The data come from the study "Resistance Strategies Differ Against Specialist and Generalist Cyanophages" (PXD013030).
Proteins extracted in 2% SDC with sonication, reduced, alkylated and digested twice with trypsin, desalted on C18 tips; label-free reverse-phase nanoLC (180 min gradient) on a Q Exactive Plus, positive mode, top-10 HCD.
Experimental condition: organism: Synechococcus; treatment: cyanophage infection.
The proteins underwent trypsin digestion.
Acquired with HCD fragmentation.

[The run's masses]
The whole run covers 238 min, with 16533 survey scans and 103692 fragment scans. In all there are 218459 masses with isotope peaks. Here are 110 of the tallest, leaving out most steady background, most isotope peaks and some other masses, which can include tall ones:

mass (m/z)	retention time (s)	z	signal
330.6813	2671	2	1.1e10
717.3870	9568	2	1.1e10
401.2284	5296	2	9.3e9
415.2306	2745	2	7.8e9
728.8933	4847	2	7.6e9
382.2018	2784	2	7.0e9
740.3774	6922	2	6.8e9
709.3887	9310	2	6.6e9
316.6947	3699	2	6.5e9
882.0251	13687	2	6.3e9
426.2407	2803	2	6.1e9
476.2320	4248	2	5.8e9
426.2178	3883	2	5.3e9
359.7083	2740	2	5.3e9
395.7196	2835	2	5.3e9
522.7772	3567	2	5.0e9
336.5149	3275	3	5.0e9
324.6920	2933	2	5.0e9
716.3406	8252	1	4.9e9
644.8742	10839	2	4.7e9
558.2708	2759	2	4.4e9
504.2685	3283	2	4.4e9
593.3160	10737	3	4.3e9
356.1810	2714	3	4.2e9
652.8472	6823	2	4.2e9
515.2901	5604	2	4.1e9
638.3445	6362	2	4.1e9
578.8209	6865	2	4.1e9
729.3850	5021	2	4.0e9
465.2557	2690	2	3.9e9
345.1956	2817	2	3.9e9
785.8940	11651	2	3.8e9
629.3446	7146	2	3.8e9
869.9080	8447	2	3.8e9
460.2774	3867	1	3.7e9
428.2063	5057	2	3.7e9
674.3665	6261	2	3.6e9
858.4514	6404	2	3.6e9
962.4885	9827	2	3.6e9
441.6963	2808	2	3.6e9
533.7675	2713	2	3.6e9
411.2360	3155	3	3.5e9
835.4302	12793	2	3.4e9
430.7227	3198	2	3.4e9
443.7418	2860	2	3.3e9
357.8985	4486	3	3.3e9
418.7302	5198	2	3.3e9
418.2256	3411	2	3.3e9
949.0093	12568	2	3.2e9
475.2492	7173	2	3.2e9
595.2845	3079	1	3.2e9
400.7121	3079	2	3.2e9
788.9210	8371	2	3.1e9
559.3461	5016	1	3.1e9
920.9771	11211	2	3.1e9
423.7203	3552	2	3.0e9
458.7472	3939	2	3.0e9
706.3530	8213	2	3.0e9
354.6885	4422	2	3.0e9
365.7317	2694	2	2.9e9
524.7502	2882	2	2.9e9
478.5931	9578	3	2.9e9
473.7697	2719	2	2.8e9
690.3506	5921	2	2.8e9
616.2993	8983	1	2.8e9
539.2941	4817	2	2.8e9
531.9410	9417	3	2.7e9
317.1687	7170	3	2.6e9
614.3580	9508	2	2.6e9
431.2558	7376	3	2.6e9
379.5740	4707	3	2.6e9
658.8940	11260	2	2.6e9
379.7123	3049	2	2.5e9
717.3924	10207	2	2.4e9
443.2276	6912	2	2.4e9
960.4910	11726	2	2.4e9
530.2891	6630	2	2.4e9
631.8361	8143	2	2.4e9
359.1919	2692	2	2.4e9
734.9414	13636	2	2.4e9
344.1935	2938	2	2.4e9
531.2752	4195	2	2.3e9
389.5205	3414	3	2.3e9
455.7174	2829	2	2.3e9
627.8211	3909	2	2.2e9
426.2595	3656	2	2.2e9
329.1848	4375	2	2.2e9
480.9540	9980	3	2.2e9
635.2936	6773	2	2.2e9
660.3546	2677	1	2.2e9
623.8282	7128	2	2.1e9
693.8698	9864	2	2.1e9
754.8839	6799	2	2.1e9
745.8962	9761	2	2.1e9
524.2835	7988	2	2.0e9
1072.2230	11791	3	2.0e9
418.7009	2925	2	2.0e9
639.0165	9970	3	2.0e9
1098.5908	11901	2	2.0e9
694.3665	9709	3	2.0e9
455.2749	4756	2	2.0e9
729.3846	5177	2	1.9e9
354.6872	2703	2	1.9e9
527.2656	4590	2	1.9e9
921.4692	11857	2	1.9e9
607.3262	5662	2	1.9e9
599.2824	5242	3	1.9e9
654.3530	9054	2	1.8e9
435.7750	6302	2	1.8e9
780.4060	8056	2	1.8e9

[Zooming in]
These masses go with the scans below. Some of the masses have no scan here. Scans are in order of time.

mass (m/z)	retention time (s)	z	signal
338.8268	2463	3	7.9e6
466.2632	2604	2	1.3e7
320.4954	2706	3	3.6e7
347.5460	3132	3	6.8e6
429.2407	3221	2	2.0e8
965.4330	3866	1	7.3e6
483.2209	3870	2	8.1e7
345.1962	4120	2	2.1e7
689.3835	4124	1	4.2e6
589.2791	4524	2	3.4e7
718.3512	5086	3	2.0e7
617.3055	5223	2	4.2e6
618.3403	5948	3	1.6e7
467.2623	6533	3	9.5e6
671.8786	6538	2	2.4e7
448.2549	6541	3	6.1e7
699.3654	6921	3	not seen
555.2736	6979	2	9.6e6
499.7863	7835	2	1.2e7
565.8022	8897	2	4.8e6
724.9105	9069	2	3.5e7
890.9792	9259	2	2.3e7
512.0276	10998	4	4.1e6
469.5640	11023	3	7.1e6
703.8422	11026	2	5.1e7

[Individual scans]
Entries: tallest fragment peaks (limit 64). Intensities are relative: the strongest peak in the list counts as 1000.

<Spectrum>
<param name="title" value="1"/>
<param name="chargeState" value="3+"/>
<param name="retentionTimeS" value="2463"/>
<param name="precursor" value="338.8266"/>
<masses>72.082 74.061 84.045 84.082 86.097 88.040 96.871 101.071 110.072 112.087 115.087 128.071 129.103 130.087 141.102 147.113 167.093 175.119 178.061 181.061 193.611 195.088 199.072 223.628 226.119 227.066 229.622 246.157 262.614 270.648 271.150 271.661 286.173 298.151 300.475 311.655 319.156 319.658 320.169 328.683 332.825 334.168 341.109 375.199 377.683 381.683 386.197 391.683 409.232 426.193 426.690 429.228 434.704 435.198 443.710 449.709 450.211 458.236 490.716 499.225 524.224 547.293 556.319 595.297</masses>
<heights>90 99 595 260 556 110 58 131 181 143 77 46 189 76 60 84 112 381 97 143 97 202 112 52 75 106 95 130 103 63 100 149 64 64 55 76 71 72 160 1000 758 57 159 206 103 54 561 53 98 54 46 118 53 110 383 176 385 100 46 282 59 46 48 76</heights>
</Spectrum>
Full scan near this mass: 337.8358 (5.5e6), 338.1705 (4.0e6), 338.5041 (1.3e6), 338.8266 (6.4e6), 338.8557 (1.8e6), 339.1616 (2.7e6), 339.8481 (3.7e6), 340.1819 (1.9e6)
Labelled peaks:
175.119  y1 +R
193.611  y3++ +PN
271.661  y4++ +R
328.683  y5++ +N
386.197  y6++ +D
443.710  y7++ +D
271.150  y2-H2O
320.169  y5-NH3++
377.683  y6-NH3++
434.704  y7-H2O++
435.198  y7-NH3++
227.066  b2-NH3
341.109  b3-H2O
101.071  a1
332.825  precursor-H2O+++
84.045  immonium Q-NH3
88.040  immonium D
112.087  immonium R-NH3
Potential peptides:
* QDDNRPNR - fairly confident

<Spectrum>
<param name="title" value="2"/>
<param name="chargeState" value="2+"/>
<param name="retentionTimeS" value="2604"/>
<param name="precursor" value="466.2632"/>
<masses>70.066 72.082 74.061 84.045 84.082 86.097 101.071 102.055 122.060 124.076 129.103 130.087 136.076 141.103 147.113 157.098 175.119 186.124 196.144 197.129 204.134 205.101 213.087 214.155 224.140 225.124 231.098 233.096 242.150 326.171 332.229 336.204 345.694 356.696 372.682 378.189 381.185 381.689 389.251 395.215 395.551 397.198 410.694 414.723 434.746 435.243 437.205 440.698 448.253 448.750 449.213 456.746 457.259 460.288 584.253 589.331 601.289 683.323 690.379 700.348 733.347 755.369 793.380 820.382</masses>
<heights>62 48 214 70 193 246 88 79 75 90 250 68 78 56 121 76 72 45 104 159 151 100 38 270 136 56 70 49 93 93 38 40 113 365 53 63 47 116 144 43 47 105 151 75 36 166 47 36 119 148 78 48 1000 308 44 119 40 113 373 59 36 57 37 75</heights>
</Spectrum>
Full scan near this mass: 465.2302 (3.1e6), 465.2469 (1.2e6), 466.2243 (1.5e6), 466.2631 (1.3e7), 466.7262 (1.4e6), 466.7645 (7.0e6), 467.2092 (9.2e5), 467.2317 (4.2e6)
Labelled peaks:
147.113  y1 +K
332.229  y2 +K[+57.0215]
389.251  y3 +G
460.288  y4 +A
589.331  y5 +E
690.379  y6 +T
345.694  y6++
242.150  b2 +QL
129.103  y1-H2O
130.087  y1-NH3
224.140  b2-H2O
225.124  b2-NH3
326.171  b3-NH3
101.071  a1
214.155  a2
457.259  precursor-H2O++
213.087  int(TE-H2O)
231.098  int(TE)
74.061  immonium T
84.045  immonium E-H2O
84.082  immonium K-NH3
86.097  immonium L/I
102.055  immonium E
Potential peptides:
* QLTEAGK[+57.0215]K - leaning

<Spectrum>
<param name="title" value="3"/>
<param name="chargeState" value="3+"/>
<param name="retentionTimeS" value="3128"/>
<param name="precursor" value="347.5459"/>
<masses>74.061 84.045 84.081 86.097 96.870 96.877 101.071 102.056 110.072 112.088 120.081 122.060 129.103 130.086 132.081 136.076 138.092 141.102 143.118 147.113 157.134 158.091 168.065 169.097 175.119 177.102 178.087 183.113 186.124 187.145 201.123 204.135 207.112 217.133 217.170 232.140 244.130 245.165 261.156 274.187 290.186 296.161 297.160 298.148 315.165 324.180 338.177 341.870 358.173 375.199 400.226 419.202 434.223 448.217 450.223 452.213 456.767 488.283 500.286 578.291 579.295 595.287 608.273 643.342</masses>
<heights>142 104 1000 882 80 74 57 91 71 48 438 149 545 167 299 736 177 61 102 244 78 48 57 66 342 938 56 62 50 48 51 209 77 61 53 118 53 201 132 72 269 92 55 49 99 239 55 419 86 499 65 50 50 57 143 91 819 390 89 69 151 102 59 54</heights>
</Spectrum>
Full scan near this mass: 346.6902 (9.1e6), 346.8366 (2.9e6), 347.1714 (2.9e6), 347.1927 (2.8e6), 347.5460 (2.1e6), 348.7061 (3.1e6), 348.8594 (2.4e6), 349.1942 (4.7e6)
Labelled peaks:
175.119  y1 +R
643.342  y5
400.226  y6++ +R
456.767  y7++ +L
158.091  y1-NH3
341.870  precursor-NH3+++
84.045  immonium E-H2O
84.081  immonium K-NH3
86.097  immonium L/I
102.056  immonium E
112.088  immonium R-NH3
Potential peptides:
* KLRPELER - confident

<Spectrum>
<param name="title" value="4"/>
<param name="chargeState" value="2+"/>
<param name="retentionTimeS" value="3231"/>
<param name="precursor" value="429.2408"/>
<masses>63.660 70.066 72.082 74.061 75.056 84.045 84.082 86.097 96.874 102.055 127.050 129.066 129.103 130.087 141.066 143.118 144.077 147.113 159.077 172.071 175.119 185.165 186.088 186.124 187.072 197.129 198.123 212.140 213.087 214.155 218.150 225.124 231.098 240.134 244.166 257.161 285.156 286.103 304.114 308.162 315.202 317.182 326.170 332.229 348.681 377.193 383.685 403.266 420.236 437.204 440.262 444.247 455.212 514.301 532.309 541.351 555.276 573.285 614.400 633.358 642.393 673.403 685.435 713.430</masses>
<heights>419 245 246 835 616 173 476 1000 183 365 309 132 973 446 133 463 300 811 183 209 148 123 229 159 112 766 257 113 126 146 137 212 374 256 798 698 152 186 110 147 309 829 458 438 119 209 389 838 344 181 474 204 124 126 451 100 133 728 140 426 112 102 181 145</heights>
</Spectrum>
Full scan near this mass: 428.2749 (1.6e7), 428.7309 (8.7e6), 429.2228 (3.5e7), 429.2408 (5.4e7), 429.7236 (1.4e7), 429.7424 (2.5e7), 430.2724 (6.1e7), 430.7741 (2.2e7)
Labelled peaks:
147.113  y1 +K
332.229  y3 +GK
403.266  y4 +A
532.309  y5 +E
633.358  y6 +T
317.182  y6++
225.124  b2 +[-17.0265]-QL
326.170  b3 +T
455.212  b4 +E
129.103  y1-H2O
130.087  y1-NH3
315.202  y3-NH3
514.301  y5-H2O
308.162  b3-H2O
437.204  b4-H2O
84.045  a1
197.129  a2
420.236  precursor-H2O++
257.161  int(AGK)
74.061  immonium T
84.082  immonium K-NH3
86.097  immonium L/I
102.055  immonium E
Potential peptides:
* [-17.0265]-QLTEAGKK - confident

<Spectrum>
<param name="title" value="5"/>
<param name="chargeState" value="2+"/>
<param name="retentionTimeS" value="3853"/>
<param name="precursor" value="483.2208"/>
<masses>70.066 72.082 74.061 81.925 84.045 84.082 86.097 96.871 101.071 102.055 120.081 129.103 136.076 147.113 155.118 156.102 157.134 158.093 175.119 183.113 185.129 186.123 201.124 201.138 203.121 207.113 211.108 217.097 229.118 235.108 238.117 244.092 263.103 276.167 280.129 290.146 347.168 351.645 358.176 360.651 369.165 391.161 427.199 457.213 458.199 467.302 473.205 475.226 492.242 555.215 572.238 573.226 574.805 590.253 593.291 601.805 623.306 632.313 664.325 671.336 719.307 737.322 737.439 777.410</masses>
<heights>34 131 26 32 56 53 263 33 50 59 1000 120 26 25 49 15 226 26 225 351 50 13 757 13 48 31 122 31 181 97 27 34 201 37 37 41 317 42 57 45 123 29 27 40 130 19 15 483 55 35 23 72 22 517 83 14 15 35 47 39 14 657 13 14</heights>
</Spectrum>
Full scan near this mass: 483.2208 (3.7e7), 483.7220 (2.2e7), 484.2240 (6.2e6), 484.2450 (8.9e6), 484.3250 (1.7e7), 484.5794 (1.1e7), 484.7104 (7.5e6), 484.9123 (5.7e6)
Labelled peaks:
175.119  y1 +R
290.146  y2 +D
347.168  y3 +G
475.226  y4 +Q
238.117  y4++
590.253  y5 +D
737.322  y6 +F
369.165  y6++
229.118  b2 +EV
158.093  y1-NH3
457.213  y4-H2O
458.199  y4-NH3
572.238  y5-H2O
573.226  y5-NH3
719.307  y6-H2O
360.651  y6-NH3++
211.108  b2-H2O
358.176  b3-H2O
473.205  b4-H2O
102.055  a1
201.124  a2
235.108  int(FD-CO)
244.092  int(DQ)
263.103  int(FD)
391.161  int(FDQ)
72.082  immonium V
84.045  immonium E-H2O
101.071  immonium Q
120.081  immonium F
Potential peptides:
* EVFDQGDR - confident
Likely also present: AIDGKGEIATSETR [z=3] - b2 185.129, y2 276.167, y4 492.242, y5 593.291, y6 664.325, b7 671.336, y7 777.410

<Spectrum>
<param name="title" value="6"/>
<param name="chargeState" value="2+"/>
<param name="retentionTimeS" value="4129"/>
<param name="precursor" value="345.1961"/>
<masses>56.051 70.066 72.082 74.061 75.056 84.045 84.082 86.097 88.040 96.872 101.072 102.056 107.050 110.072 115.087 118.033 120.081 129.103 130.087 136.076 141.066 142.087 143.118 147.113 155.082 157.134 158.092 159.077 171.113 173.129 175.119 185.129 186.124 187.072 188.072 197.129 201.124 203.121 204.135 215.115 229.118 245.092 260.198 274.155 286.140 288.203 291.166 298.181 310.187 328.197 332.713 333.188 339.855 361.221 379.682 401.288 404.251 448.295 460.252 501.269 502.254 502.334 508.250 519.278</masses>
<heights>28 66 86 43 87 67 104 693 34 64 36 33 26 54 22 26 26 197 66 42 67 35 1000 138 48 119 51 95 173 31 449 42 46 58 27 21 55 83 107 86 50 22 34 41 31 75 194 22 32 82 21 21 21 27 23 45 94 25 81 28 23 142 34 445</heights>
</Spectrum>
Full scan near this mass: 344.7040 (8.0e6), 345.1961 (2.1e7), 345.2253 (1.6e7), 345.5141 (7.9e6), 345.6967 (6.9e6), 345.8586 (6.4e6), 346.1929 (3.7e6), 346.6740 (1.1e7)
Labelled peaks:
147.113  y1 +K
204.135  y2 +G
291.166  y3 +S
404.251  y4 +L
519.278  y5 +D
171.113  b2 +GI
286.140  b3 +D
129.103  y1-H2O
130.087  y1-NH3
186.124  y2-H2O
501.269  y5-H2O
502.254  y5-NH3
143.118  a2
173.129  int(LS-CO)
201.124  int(LS)
229.118  int(ID)
84.082  immonium K-NH3
86.097  immonium L/I
88.040  immonium D
Potential peptides:
* GIDLSGK - confident

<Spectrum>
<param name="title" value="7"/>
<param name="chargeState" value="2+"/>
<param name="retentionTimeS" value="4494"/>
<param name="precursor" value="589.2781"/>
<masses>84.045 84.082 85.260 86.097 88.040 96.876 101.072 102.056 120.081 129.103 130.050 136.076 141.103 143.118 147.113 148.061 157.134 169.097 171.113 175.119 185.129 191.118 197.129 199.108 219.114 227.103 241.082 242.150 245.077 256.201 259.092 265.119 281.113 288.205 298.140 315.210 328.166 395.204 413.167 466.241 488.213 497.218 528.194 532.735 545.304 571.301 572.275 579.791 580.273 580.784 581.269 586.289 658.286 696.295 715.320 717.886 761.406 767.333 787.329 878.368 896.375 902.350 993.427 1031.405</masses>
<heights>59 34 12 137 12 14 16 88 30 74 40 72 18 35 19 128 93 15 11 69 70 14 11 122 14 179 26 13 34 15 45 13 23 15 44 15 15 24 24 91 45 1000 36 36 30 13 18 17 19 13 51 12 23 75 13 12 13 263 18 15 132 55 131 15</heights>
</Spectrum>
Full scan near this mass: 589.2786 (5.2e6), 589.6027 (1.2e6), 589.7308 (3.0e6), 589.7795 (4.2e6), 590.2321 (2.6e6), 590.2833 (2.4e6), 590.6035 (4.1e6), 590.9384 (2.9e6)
Labelled peaks:
175.119  y1 +R
395.204  y3 +GY
466.241  y4 +A
581.269  y5 +D
696.295  y6 +D
767.333  y7 +A
896.375  y8 +E
993.427  y9 +P
497.218  y9++
532.735  y10++ +A
185.129  b2 +LA
878.368  y8-H2O
488.213  y9-H2O++
157.134  a2
580.273  precursor-H2O++
141.103  int(AP-CO)
169.097  int(AP)
199.108  int(PE-CO)
227.103  int(PE)
298.140  int(APE)
413.167  int(PEAD)
528.194  int(PEADD)
84.045  immonium E-H2O
86.097  immonium L/I
88.040  immonium D
102.056  immonium E
136.076  immonium Y
Potential peptides:
* LAPEADDAGYR - confident

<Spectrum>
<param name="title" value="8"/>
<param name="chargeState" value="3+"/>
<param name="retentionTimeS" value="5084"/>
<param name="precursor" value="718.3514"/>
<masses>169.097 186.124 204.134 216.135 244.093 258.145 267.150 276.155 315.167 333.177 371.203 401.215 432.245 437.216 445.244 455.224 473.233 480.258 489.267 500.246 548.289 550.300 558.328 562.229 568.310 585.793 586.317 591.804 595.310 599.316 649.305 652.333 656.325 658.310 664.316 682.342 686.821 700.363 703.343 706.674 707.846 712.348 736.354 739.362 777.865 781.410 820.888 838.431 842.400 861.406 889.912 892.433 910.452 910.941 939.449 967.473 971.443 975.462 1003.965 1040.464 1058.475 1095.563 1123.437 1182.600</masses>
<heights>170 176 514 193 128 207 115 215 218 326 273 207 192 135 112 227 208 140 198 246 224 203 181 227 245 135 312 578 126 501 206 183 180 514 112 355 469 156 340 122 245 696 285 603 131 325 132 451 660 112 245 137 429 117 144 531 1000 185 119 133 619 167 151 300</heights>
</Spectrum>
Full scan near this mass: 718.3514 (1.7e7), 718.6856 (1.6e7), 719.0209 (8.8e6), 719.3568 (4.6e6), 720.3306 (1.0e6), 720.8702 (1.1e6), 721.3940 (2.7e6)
Labelled peaks:
204.134  y1 +K[+57.0215]
333.177  y2 +E
432.245  y3 +V
489.267  y4 +G
652.333  y5 +Y
739.362  y6 +S
838.431  y7 +V
967.473  y8 +E
1095.563  y9 +K
548.289  y9++
1182.600  y10 +S
591.804  y10++
656.325  y11++ +E
777.865  y13++ +NE
371.203  b3 +RVD
500.246  b4 +E
599.316  b5 +V
842.400  b7 +NE
971.443  b8 +E
1058.475  b9 +S
658.310  b11++ +KE
707.846  b12++ +V
861.406  b15++ +SYG
910.941  b16++ +V
975.462  b17++ +E
186.124  y1-H2O
315.167  y2-H2O
1040.464  b9-H2O
649.305  b11-H2O++
712.348  precursor-H2O+++
216.135  int(SK)
244.093  int(NE)
258.145  int(KE)
Potential peptides:
* RVDEVNEESKEVSYGVEK[+57.0215] - leaning
* RVDEVNEESK[+57.0215]EVSYGVEK - doubtful
The fragments leave the site open.

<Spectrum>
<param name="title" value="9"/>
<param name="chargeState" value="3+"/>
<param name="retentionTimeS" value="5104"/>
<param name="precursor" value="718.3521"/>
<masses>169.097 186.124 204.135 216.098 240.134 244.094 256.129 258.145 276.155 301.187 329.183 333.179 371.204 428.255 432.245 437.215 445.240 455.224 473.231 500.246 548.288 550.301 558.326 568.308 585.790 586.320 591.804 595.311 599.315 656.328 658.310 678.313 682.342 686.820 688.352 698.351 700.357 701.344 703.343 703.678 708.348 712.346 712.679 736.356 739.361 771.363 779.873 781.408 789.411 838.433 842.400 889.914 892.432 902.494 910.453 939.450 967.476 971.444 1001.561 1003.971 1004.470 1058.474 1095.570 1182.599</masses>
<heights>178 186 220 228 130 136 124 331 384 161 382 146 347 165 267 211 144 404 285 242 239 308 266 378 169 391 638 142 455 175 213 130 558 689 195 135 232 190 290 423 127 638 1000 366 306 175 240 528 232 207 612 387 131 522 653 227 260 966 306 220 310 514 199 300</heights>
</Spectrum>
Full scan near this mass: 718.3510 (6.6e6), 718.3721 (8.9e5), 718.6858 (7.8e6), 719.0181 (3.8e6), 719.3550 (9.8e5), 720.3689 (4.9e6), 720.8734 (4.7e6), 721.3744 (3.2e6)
Labelled peaks:
276.155  y2 +EK
432.245  y4 +GV
595.311  y5 +Y
682.342  y6 +S
781.408  y7 +V
910.453  y8 +E
1095.570  y9 +K[+57.0215]
548.288  y9++
1182.599  y10 +S
591.804  y10++
656.328  y11++ +E
371.204  b3 +RVD
500.246  b4 +E
599.315  b5 +V
842.400  b7 +NE
971.444  b8 +E
1058.474  b9 +S
686.820  b11++ +K[+57.0215]E
736.356  b12++ +V
779.873  b13++ +S
889.914  b15++ +YG
939.450  b16++ +V
1003.971  b17++ +E
258.145  y2-H2O
678.313  b11-NH3++
771.363  b13-NH3++
712.346  precursor-H2O+++
712.679  precursor-NH3+++
216.098  int(NE-CO)
244.094  int(NE)
1004.470  b17++ M+1
Potential peptides:
* RVDEVNEESK[+57.0215]EVSYGVEK - leaning

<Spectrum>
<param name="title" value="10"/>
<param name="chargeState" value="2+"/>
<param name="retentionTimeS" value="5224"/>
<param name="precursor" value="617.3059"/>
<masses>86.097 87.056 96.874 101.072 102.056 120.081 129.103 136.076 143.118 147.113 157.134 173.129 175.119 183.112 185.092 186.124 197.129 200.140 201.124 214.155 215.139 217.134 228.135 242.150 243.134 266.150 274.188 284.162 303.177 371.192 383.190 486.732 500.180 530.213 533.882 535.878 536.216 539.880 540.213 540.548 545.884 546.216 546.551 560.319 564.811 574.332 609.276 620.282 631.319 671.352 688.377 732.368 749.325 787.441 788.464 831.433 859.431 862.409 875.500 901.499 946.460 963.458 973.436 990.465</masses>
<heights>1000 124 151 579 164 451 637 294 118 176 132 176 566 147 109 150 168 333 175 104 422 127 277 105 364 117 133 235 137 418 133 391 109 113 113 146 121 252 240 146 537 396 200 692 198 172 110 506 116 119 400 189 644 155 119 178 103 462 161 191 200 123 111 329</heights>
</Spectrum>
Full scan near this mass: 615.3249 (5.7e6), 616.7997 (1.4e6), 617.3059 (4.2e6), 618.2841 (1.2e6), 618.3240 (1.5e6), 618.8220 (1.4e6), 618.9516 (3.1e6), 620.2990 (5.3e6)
Labelled peaks:
175.119  y1 +R
274.188  y2 +V
620.282  y5 +GC[+57.0215]E
749.325  y6 +E
862.409  y7 +I
990.465  y8 +Q
243.134  b2 +LE
371.192  b3 +Q
973.436  y8-NH3
486.732  y8-H2O++
215.139  a2
86.097  immonium L/I
101.072  immonium Q
102.056  immonium E
Potential peptides:
* LEQIEGC[+57.0215]EVR via the M+1 peak - confident

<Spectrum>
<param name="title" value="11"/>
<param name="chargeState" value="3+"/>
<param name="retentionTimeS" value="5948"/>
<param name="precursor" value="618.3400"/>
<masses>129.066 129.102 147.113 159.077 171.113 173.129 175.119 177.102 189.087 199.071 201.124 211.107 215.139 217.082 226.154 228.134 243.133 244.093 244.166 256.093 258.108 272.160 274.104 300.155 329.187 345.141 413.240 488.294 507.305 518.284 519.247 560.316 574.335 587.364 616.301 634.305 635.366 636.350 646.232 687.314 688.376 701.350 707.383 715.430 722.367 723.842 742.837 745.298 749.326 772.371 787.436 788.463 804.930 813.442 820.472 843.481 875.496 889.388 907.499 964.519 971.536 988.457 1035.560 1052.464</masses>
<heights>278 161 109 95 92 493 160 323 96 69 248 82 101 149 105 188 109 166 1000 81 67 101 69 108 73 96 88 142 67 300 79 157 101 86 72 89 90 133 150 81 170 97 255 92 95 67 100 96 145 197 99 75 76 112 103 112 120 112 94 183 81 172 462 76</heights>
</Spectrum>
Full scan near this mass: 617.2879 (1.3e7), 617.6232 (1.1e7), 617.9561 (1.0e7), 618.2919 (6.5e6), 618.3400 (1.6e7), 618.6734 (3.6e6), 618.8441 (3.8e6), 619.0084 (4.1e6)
Labelled peaks:
175.119  y1 +R
488.294  y4 +AGK[+57.0215]
587.364  y5 +V
715.430  y6 +Q
843.481  y7 +Q
971.536  y8 +Q
813.442  y14++
228.134  b2 +VQ
804.930  y14-NH3++
211.107  b2-NH3
329.187  a3
Potential peptides:
* VQEQVANIQQQVAGK[+57.0215]R - tentative

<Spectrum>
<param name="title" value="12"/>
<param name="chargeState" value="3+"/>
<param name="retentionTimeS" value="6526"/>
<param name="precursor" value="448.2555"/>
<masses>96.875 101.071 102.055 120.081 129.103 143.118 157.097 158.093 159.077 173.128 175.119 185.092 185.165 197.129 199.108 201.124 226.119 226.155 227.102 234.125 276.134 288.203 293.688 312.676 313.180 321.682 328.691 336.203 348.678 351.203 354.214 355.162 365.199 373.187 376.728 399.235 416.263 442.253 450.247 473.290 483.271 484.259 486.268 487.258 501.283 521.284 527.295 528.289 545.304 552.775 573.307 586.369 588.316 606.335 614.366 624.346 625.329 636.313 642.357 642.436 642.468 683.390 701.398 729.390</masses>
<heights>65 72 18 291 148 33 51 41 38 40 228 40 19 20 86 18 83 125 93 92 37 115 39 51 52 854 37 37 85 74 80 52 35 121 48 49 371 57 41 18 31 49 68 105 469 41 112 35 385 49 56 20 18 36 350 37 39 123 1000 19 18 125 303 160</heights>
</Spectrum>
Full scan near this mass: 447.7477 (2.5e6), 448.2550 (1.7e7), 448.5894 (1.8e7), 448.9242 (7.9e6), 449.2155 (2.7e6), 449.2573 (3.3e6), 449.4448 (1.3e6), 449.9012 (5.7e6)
Labelled peaks:
175.119  y1 +R
288.203  y2 +I
416.263  y3 +Q
545.304  y4 +E
642.357  y5 +P
321.682  y5++
729.390  y6 +S
365.199  y6++
226.155  b2 +KP
354.214  b3 +Q
501.283  b4 +F
614.366  b5 +L
701.398  b6 +S
351.203  b6++
158.093  y1-NH3
399.235  y3-NH3
527.295  y4-H2O
624.346  y5-H2O
625.329  y5-NH3
312.676  y5-H2O++
486.268  y8-H2O++
336.203  b3-H2O
483.271  b4-H2O
484.259  b4-NH3
683.390  b6-H2O
473.290  a4
586.369  a5
442.253  precursor-H2O+++
157.097  int(SP-CO)
173.128  int(LS-CO)
185.092  int(SP)
199.108  int(PE-CO)
201.124  int(LS)
226.119  int(PQ)
227.102  int(PE)
276.134  int(QF)
355.162  int(PEQ)
373.187  int(PQF)
573.307  int(PQFLS)
101.071  immonium Q
102.055  immonium E
120.081  immonium F
Potential peptides:
* KPQFLSPEQIR - confident

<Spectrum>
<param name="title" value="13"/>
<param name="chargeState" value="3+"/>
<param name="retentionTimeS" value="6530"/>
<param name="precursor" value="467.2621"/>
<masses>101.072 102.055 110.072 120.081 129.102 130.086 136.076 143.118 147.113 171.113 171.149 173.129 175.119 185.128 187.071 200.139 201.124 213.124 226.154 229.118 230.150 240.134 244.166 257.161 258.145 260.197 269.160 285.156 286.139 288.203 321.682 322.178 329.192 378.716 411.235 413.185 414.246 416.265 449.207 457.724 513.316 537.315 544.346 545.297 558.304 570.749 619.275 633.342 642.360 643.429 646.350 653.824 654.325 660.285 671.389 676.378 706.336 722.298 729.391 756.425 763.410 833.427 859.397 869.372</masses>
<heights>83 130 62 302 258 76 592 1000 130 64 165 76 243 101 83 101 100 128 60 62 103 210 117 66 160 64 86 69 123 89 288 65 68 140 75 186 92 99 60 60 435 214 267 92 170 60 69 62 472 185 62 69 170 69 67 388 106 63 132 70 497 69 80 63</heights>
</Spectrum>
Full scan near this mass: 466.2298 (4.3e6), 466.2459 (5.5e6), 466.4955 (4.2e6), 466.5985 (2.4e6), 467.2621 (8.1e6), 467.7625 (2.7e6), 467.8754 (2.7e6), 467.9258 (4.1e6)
Labelled peaks: -
Potential peptides: not identified

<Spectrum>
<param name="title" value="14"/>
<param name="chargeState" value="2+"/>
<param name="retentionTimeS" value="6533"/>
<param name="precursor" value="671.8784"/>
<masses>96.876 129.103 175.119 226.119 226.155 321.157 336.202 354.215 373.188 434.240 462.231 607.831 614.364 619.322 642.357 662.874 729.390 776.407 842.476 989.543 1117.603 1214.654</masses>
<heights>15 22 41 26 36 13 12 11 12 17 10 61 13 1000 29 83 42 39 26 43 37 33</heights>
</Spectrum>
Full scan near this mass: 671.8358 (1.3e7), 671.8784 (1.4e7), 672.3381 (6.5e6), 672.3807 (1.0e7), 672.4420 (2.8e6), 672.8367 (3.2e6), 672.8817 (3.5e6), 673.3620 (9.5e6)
The same neutral mass as scan 12, at another charge and at about the same time. The peaks in common include scan 12's b2, b3, b5, y1, y5 and y6.
Labelled peaks:
175.119  y1 +R
642.357  y5
729.390  y6 +S
842.476  y7 +L
989.543  y8 +F
1117.603  y9 +Q
1214.654  y10 +P
607.831  y10++
226.155  b2 +KP
354.215  b3 +Q
614.364  b5 +FL
336.202  b3-H2O
662.874  precursor-H2O++
373.188  int(PQF)
Potential peptides:
* KPQFLSPEQIR - confident

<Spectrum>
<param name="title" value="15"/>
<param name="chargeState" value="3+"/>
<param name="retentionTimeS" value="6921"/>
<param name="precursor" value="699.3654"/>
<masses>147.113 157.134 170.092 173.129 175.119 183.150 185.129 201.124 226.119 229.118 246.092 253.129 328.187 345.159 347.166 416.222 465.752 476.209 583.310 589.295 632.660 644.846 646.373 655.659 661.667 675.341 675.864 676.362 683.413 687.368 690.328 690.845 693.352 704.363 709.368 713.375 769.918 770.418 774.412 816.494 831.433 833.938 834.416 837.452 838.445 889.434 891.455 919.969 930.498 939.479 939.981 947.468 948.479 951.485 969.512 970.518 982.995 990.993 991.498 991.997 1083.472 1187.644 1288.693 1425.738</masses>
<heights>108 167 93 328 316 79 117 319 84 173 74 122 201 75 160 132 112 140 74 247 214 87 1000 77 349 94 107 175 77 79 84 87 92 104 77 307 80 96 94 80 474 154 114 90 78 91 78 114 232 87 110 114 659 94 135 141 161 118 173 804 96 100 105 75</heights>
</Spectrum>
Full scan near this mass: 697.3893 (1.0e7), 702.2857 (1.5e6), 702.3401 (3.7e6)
Labelled peaks:
175.119  y1 +R
347.166  y3 +GD
476.209  y4 +E
589.295  y5 +L
774.412  y6 +K[+57.0215]
831.433  y7 +G
416.222  y7++
930.498  y8 +V
465.752  y8++
1187.644  y11 +GTV
1288.693  y12 +T
644.846  y12++
1425.738  y13 +H
713.375  y13++
769.918  y14++ +L
833.938  y15++ +Q
891.455  y16++ +D
919.969  y17++ +G
948.479  y18++ +G
632.660  y18+++
991.997  y19++ +S
661.667  y19+++
201.124  b2 +LS
704.363  y13-H2O++
939.479  y18-H2O++
939.981  y18-NH3++
982.995  y19-H2O++
173.129  a2
693.352  precursor-H2O+++
770.418  y14++ M+1
Potential peptides:
* LSGGDQLHTGTVVGK[+57.0215]LEGDR - fairly confident

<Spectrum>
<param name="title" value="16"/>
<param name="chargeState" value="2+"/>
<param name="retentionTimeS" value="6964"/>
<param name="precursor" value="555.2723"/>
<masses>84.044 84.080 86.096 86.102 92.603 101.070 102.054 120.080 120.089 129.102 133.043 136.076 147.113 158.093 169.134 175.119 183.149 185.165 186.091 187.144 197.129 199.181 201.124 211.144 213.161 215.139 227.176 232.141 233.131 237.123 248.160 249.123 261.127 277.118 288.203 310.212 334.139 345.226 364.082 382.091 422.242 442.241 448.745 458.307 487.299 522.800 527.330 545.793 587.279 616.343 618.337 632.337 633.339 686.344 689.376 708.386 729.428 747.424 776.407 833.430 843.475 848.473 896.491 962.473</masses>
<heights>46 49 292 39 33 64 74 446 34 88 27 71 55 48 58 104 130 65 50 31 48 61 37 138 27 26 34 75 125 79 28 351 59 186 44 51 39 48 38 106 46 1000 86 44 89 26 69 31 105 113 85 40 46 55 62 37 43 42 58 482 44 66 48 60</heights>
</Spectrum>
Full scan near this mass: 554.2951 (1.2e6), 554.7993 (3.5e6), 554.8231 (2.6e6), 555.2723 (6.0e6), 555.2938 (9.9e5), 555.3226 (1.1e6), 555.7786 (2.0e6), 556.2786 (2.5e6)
Labelled peaks:
175.119  y1 +R
232.141  y2 +G
345.226  y3 +L
458.307  y4 +L
618.337  y5 +C[+57.0215]
689.376  y6 +A
776.407  y7 +S
833.430  y8 +G
962.473  y9 +E
277.118  b2 +FE
334.139  b3 +G
158.093  y1-NH3
249.123  a2
84.044  immonium E-H2O
86.096  immonium L/I
102.054  immonium E
120.080  immonium F
133.043  immonium C(cam)
Potential peptides:
* FEGSAC[+57.0215]LLGR - fairly confident

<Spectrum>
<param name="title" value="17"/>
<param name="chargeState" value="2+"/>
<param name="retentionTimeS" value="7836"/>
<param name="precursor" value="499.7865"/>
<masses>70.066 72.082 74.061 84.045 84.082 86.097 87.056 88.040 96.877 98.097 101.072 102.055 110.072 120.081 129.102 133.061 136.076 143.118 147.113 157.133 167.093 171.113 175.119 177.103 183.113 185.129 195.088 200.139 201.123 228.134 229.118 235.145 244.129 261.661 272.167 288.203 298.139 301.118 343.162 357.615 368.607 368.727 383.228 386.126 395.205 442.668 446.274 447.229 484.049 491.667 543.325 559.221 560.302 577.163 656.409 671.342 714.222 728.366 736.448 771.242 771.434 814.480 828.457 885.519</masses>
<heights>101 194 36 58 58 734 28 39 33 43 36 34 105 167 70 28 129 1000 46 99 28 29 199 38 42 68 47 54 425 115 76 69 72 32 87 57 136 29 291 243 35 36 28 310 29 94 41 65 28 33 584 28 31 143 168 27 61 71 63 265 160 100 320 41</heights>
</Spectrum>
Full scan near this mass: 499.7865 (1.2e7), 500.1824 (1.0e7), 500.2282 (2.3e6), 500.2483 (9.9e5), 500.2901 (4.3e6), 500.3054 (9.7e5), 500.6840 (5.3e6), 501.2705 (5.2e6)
Labelled peaks:
175.119  y1 +R
446.274  y4 +GLT
543.325  y5 +P
272.167  y5++
656.409  y6 +L
771.434  y7 +D
828.457  y8 +G
171.113  b1 +[+57.0215]-L
228.134  b2 +G
343.162  b3 +D
143.118  a1
200.139  a2
201.123  int(DL-CO)
229.118  int(DL)
70.066  immonium P
74.061  immonium T
86.097  immonium L/I
88.040  immonium D
Potential peptides:
* [+57.0215]-LGDLPGLTR - fairly confident

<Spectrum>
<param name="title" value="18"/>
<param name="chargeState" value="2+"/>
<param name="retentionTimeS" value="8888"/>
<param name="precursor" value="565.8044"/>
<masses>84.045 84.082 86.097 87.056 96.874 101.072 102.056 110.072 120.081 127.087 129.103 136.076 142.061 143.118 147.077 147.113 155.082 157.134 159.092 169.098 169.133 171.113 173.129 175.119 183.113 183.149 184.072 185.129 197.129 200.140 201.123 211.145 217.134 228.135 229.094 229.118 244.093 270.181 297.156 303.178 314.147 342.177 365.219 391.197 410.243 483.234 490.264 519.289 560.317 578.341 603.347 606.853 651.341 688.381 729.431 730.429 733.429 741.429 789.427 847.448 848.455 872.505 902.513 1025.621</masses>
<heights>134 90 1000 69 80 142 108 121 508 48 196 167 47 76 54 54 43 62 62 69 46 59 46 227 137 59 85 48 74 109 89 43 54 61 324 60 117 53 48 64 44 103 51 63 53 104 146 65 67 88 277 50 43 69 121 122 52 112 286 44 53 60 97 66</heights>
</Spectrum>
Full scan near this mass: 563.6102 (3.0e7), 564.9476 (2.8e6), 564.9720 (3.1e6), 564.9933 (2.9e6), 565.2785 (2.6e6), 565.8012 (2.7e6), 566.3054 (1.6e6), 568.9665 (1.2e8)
Labelled peaks:
175.119  y1 +R
391.197  y3 +TD
490.264  y4 +V
603.347  y5 +I
789.427  y6 +W
902.513  y7 +L
229.094  b2 +[+57.0215]-GN
342.177  b3 +L
87.056  a1
86.097  immonium L/I
159.092  immonium W
Potential peptides:
* [+57.0215]-GNLWIVTDR - leaning

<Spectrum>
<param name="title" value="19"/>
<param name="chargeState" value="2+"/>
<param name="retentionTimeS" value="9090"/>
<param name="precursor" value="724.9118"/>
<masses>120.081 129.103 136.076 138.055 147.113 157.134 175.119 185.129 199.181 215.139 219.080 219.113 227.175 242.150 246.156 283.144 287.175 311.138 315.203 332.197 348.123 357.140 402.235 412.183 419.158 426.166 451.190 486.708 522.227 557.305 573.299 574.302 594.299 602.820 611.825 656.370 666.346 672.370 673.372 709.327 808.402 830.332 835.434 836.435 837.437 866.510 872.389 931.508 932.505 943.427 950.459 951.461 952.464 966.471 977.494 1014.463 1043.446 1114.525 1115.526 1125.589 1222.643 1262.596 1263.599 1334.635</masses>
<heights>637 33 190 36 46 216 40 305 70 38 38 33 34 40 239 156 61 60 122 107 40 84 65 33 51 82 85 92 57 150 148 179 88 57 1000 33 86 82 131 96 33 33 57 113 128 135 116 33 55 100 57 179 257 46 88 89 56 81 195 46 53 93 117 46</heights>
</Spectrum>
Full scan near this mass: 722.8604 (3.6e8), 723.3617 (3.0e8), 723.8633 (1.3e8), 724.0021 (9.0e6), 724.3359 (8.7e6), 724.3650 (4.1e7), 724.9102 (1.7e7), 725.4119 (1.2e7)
Labelled peaks:
175.119  y1 +R
246.156  y2 +A
557.305  y5 +PVD
656.370  y6 +V
866.510  y8 +PL
1125.589  y11 +N[+0.9840]GS
1222.643  y12 +P
611.825  y12++
227.175  b2 +LL
602.820  y12-H2O++
199.181  a2
357.140  int(PN[+0.9840]GS)
Potential peptides:
* LLPN[+0.9840]GSPLVPVDAR - confident

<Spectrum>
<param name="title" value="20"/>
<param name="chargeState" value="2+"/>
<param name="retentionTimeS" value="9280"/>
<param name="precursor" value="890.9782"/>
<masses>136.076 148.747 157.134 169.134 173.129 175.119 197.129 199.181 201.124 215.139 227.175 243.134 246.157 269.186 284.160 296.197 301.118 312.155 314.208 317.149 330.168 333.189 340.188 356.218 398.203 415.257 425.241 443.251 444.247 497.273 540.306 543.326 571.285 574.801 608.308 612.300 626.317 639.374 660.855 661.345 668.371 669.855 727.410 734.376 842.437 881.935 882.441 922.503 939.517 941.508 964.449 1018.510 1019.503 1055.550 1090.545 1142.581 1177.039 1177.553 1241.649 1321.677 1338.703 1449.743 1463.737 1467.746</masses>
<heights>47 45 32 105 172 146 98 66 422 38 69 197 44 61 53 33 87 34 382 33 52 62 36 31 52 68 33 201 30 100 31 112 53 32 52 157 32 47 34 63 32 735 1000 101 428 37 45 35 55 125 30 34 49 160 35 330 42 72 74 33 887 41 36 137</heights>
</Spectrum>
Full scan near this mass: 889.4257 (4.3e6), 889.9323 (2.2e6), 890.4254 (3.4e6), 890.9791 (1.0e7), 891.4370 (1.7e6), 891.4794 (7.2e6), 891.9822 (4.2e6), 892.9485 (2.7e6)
Labelled peaks:
175.119  y1 +R
246.157  y2 +A
333.189  y3 +S
543.326  y5 +PL
727.410  y7 +PS
842.437  y8 +D
941.508  y9 +V
1055.550  y10 +N
1142.581  y11 +S
1241.649  y12 +V
1338.703  y13 +P
669.855  y13++
1467.746  y14 +E
734.376  y14++
201.124  b2 +SL
314.208  b3 +I
443.251  b4 +E
540.306  b5 +P
639.374  b6 +V
939.517  b9 +SNV
1321.677  y13-NH3
660.855  y13-H2O++
661.345  y13-NH3++
1449.743  y14-H2O
296.197  b3-H2O
425.241  b4-H2O
173.129  a2
415.257  a4
169.134  int(PV-CO)
197.129  int(PV)
199.181  int(LI-CO)
215.139  int(IE-CO)
227.175  int(LI)
243.134  int(IE)
284.160  int(PVS)
312.155  int(VDP)
340.188  int(IEP)
356.218  int(LIE)
398.203  int(PVSN)
497.273  int(PVSNV)
612.300  int(PVSNVD)
Potential peptides:
* SLIEPVSNVDPSPLSAR - confident

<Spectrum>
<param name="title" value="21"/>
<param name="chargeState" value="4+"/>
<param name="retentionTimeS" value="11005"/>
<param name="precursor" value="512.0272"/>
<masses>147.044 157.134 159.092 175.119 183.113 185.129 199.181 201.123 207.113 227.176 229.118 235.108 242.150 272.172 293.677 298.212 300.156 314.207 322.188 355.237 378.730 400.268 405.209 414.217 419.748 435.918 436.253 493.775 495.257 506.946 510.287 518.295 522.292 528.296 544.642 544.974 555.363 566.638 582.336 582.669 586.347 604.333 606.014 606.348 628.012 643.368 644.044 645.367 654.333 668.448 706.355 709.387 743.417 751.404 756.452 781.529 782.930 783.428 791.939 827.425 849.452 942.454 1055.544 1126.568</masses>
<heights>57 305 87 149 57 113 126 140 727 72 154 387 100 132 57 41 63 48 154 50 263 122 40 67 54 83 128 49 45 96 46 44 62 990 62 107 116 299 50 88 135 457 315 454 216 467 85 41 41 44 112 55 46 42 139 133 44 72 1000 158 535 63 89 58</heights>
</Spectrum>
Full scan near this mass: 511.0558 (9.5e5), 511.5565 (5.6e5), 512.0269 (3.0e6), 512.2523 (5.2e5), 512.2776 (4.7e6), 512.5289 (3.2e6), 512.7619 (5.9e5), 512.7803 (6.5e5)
Labelled peaks:
175.119  y1 +R
272.172  y2 +P
400.268  y3 +K
586.347  y4 +W
293.677  y4++
643.368  y5 +G
322.188  y5++
756.452  y6 +L
378.730  y6++
493.775  y8++ +TE
743.417  y12++
791.939  y13++ +P
528.296  y13+++
849.452  y14++ +D
566.638  y14+++
604.333  y15+++ +I
628.012  y16+++ +A
235.108  b2 +YA
782.930  y13-H2O++
783.428  y13-NH3++
207.113  a2
157.134  int(AI-CO)
185.129  int(AI)
201.123  int(ID-CO)
229.118  int(ID)
300.156  int(AID)
159.092  immonium W
Potential peptides:
* YAIDPTRIETELGWKPR - confident

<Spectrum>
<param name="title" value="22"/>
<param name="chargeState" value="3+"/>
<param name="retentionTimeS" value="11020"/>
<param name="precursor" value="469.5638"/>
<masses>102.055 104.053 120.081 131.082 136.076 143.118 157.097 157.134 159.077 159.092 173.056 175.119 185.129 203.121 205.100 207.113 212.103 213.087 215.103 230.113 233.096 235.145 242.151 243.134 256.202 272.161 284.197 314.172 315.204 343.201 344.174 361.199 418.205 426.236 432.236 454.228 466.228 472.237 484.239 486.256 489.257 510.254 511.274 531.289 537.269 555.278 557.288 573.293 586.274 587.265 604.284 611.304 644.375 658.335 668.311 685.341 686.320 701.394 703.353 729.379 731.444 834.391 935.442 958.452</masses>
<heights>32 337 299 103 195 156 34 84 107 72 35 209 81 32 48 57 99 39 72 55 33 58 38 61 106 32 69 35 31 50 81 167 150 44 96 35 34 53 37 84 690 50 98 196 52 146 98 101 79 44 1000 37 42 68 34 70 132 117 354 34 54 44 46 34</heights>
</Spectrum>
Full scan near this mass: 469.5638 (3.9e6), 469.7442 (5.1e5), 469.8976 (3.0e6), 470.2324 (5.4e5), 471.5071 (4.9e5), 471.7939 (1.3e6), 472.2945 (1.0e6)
Labelled peaks:
175.119  y1 +R
361.199  y2 +W
432.236  y3 +A
489.257  y4 +G
604.284  y5 +D
703.353  y6 +V
834.391  y7 +M
935.442  y8 +T
159.077  b2 +AS
230.113  b3 +A
343.201  b4 +L
472.237  b5 +E
573.293  b6 +T
344.174  y2-NH3
586.274  y5-H2O
685.341  y6-H2O
212.103  b3-H2O
454.228  b5-H2O
555.278  b6-H2O
686.320  b7-H2O
131.082  a2
315.204  a4
157.134  int(AL-CO)
173.056  int(DG)
185.129  int(AL)
205.100  int(TM-CO)
215.103  int(VD)
233.096  int(TM)
243.134  int(LE)
272.161  int(SAL)
314.172  int(ALE)
102.055  immonium E
104.053  immonium M
159.092  immonium W
Potential peptides:
* ASALETMVDGAWR - confident

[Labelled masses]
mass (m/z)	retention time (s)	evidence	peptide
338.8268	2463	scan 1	QDDNRPNR
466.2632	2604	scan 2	QLTEAGK[+57.0215]K (uncertain)
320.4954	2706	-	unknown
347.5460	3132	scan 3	KLRPELER
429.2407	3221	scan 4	[-17.0265]-QLTEAGKK
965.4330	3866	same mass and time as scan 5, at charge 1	EVFDQGDR
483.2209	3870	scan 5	EVFDQGDR
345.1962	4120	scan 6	GIDLSGK
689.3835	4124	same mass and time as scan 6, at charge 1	GIDLSGK
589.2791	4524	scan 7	LAPEADDAGYR
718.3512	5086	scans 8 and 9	RVDEVNEESK[+57.0215]EVSYGVEK (uncertain)
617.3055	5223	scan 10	LEQIEGC[+57.0215]EVR via the M+1 peak
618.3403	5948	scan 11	VQEQVANIQQQVAGK[+57.0215]R (only a guess)
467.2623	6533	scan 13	unknown
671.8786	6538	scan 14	KPQFLSPEQIR
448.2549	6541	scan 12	KPQFLSPEQIR
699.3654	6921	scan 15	LSGGDQLHTGTVVGK[+57.0215]LEGDR
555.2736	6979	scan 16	FEGSAC[+57.0215]LLGR
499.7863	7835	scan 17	[+57.0215]-LGDLPGLTR
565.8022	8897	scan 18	[+57.0215]-GNLWIVTDR (uncertain)
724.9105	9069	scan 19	LLPN[+0.9840]GSPLVPVDAR
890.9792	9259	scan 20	SLIEPVSNVDPSPLSAR
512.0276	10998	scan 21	YAIDPTRIETELGWKPR
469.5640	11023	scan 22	ASALETMVDGAWR
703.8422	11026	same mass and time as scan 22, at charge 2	ASALETMVDGAWR